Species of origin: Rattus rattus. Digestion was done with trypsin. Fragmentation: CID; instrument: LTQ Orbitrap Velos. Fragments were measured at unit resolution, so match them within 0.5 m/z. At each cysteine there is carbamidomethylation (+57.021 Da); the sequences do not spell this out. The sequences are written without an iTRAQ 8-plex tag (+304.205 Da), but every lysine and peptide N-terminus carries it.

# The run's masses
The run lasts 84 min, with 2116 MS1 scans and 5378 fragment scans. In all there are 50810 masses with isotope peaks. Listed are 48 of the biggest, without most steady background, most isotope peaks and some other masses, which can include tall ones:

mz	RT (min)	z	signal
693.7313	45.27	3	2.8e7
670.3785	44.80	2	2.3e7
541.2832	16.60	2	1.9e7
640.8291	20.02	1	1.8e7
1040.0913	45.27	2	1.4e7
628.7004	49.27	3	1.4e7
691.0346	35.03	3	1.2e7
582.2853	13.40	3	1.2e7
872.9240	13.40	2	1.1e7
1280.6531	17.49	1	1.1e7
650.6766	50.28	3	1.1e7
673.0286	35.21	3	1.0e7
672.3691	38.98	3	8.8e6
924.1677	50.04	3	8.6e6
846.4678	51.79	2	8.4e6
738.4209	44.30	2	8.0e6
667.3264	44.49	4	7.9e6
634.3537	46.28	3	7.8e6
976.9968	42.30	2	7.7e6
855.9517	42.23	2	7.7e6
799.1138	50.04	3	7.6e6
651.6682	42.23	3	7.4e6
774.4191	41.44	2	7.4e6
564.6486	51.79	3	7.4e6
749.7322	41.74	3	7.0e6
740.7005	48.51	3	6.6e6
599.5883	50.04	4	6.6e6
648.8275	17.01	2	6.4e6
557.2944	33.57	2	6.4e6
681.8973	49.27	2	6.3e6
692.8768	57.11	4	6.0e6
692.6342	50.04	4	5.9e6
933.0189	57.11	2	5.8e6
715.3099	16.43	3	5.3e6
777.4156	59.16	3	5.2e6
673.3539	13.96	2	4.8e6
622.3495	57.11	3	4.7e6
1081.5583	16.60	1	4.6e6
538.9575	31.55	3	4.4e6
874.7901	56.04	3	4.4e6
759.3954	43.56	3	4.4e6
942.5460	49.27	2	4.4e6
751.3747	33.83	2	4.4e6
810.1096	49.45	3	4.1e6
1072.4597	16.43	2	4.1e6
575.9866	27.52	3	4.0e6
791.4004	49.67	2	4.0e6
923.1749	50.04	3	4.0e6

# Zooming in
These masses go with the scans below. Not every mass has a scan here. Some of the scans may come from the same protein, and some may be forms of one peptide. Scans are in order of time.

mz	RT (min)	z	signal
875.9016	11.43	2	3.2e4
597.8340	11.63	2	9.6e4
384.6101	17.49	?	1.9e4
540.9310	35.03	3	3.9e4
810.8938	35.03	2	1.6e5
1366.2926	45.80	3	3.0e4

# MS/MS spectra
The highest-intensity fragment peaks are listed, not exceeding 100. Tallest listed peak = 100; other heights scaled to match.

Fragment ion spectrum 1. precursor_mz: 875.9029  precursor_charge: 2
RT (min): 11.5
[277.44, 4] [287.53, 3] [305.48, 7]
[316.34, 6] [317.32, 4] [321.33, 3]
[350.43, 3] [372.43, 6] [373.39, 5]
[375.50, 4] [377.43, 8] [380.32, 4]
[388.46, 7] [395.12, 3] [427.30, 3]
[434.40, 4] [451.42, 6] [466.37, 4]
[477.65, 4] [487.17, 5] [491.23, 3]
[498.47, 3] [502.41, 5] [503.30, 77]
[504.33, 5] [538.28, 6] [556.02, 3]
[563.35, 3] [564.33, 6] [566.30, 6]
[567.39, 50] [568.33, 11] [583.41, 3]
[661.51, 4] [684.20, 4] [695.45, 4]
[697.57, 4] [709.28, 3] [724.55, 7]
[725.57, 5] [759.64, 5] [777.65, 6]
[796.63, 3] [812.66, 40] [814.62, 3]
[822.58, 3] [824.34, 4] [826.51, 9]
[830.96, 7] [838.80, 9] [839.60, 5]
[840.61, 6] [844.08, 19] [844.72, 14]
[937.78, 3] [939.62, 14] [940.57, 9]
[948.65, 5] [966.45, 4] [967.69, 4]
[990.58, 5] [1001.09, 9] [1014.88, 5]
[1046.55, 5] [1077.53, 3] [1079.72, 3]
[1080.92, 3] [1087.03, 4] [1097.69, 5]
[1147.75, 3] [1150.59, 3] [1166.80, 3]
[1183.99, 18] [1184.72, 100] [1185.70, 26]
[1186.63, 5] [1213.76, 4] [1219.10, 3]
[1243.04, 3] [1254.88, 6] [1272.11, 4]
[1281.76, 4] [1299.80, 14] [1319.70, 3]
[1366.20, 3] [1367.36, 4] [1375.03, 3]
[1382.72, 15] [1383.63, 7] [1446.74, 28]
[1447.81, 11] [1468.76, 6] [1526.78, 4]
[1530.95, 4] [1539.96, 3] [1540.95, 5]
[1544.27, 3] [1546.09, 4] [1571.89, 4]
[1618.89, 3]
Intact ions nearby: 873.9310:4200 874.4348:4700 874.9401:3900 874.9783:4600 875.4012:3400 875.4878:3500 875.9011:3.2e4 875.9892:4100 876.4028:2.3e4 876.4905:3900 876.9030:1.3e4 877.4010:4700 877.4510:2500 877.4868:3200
Annotated peaks: y1 451.42, b2 567.39, b2 M+1 568.33, y4 812.66, b5 939.62, b5 M+1 940.57, y7-H2O 1166.80, y7 1184.72, y7 M+1 1185.70, b7 1213.76, y8-H2O 1281.76, y8 1299.80
Top hit: M[Oxidation]DPCDNCSK
Conf.: almost certain, 99%
Alternatives: n/a
Source protein: Probable proton-coupled zinc antiporter SLC30A4 (Slc30a4, O55174, Rattus norvegicus)

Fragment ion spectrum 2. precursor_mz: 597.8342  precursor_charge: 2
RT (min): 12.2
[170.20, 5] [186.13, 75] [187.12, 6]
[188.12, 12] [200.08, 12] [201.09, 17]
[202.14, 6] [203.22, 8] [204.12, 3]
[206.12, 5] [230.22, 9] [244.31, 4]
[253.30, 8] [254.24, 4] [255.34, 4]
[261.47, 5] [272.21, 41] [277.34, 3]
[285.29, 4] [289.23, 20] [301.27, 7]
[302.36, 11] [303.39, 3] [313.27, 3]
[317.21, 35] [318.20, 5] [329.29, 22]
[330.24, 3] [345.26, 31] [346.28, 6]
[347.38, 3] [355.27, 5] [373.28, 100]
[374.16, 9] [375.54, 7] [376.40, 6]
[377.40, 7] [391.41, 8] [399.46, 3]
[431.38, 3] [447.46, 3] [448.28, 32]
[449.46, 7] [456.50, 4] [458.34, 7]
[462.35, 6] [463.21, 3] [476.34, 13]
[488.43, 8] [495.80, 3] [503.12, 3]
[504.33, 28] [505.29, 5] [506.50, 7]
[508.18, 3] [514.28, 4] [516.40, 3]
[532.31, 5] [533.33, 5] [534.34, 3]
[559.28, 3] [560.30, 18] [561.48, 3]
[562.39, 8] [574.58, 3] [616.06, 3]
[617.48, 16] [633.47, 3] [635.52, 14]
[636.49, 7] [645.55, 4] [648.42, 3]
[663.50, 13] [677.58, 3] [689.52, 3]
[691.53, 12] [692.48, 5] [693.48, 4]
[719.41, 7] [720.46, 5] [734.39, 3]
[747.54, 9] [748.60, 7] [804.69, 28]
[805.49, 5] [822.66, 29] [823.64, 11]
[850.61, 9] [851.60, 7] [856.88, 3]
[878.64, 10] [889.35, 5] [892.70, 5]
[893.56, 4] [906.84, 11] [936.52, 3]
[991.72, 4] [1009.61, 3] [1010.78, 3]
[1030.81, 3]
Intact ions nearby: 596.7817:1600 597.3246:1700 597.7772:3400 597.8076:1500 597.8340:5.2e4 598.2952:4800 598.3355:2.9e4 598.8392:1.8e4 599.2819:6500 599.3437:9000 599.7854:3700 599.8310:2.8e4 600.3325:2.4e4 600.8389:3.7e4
Annotated peaks: nothing assigned
Top hit: unassigned

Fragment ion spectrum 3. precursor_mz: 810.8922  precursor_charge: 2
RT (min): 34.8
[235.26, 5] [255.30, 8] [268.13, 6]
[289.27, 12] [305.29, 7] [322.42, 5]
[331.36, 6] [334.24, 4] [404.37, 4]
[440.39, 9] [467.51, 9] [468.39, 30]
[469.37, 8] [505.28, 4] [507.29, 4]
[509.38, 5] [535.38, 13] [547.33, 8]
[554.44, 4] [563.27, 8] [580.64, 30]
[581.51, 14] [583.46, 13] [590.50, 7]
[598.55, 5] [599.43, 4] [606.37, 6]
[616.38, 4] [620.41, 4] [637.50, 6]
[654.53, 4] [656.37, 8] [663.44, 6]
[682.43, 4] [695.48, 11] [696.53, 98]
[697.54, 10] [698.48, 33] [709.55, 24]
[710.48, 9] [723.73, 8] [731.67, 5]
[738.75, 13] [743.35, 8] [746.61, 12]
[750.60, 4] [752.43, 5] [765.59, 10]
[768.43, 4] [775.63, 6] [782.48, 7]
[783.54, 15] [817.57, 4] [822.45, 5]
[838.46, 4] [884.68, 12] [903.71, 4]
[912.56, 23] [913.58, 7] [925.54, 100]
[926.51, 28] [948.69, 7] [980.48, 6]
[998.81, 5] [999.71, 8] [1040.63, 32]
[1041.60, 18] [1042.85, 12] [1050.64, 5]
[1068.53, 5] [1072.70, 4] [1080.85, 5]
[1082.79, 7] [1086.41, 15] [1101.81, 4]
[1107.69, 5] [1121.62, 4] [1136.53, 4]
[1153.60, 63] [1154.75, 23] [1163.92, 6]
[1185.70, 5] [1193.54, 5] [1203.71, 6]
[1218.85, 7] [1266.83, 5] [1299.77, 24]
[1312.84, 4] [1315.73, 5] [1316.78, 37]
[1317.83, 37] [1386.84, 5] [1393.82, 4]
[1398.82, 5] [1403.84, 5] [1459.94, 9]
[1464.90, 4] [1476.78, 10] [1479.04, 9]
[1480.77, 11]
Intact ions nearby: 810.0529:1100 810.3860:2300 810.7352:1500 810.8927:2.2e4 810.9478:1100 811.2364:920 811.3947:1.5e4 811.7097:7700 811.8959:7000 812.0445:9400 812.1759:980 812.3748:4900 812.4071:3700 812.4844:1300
Annotated peaks: y2 289.27, a1 440.39, b1 468.39, b1 M+1 469.37, b2 581.51, b3 696.53, b3 M+1 697.54, y5 709.55, y5 M+1 710.48, b4-H2O 765.59, b4 783.54, y6 838.46, b5 912.56, b5 M+1 913.58, y7 925.54, y7 M+1 926.51, y8 1040.63, y9-NH3 1136.53, y9 1153.60, y9 M+1 1154.75, b8-NH3 1315.73
Top hit: YLDSEEYQNR
Conf.: almost certain, 99%
Alternatives: n/a
Source protein: Small ribosomal subunit protein mS40 (Mrps18b, F6Q5K7, Rattus norvegicus)

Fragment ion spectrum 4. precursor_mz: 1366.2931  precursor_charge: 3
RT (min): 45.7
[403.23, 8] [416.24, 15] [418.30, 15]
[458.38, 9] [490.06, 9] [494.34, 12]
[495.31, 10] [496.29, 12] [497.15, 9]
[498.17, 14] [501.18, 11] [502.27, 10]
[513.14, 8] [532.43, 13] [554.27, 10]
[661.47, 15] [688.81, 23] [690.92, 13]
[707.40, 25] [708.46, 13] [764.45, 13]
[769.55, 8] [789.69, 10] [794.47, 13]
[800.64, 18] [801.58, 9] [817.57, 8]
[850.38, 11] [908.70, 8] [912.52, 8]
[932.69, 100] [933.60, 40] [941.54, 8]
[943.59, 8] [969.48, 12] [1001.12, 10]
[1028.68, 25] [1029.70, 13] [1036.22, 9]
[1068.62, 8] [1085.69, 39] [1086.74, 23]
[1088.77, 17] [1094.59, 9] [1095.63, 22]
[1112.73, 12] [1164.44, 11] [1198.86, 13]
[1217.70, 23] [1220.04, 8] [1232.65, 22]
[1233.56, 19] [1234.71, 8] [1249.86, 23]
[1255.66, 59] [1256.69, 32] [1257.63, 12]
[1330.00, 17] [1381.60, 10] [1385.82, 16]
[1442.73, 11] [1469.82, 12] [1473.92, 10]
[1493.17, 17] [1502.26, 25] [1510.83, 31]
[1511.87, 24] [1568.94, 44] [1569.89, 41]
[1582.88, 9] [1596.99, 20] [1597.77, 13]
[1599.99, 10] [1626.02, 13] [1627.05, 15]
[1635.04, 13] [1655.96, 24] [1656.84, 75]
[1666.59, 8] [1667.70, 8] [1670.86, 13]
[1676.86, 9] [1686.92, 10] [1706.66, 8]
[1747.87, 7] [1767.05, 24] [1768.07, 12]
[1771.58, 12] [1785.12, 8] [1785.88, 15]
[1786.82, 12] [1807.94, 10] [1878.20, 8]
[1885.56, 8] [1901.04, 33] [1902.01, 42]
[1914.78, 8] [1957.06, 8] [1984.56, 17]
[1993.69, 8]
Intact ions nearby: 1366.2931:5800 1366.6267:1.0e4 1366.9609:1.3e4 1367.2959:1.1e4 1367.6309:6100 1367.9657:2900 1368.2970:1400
Annotated peaks: y6 707.40, y6 M+1 708.46, a4 789.69, y7 794.47, b4-NH3 800.64, b4-NH3 M+1 801.58, b4 817.57, b5 932.69, b5 M+1 933.60, y8 941.54, y9 1028.68, y9 M+1 1029.70, y10-NH3 1068.62, y10 1085.69, y10 M+1 1086.74, y30^3 1094.59, y11 or y23-NH3^2 1198.86, b7 1232.65, b7 M+1 1233.56, y12 1255.66, y12 M+1 1256.69, b9 1510.83, b9 M+1 1511.87, y15 1568.94, y15 M+1 1569.89, y16 1655.96, b28-H2O^2 1686.92, y17 1785.12, b12 1785.88, b12 M+1 1786.82, b13 1901.04, b13 M+1 1902.01
Top hit: LRNEDYHDYSSTDVSPEESPSEGLGSFSPGSYQR
Conf.: almost certain, 99%
Alternatives: n/a
Source protein: Proton-coupled amino acid transporter 1 (Slc36a1, Q924A5, Rattus norvegicus)

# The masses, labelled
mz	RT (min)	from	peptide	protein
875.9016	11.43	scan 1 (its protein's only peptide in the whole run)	M[Oxidation]DPCDNCSK	Slc30a4 (rests on one peptide)
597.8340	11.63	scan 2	unknown	-
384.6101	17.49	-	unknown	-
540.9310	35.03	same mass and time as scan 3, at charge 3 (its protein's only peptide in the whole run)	YLDSEEYQNR	Mrps18b (rests on one peptide)
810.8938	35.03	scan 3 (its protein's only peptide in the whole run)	YLDSEEYQNR	Mrps18b (rests on one peptide)
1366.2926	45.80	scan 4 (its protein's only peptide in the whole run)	LRNEDYHDYSSTDVSPEESPSEGLGSFSPGSYQR	Slc36a1 (rests on one peptide)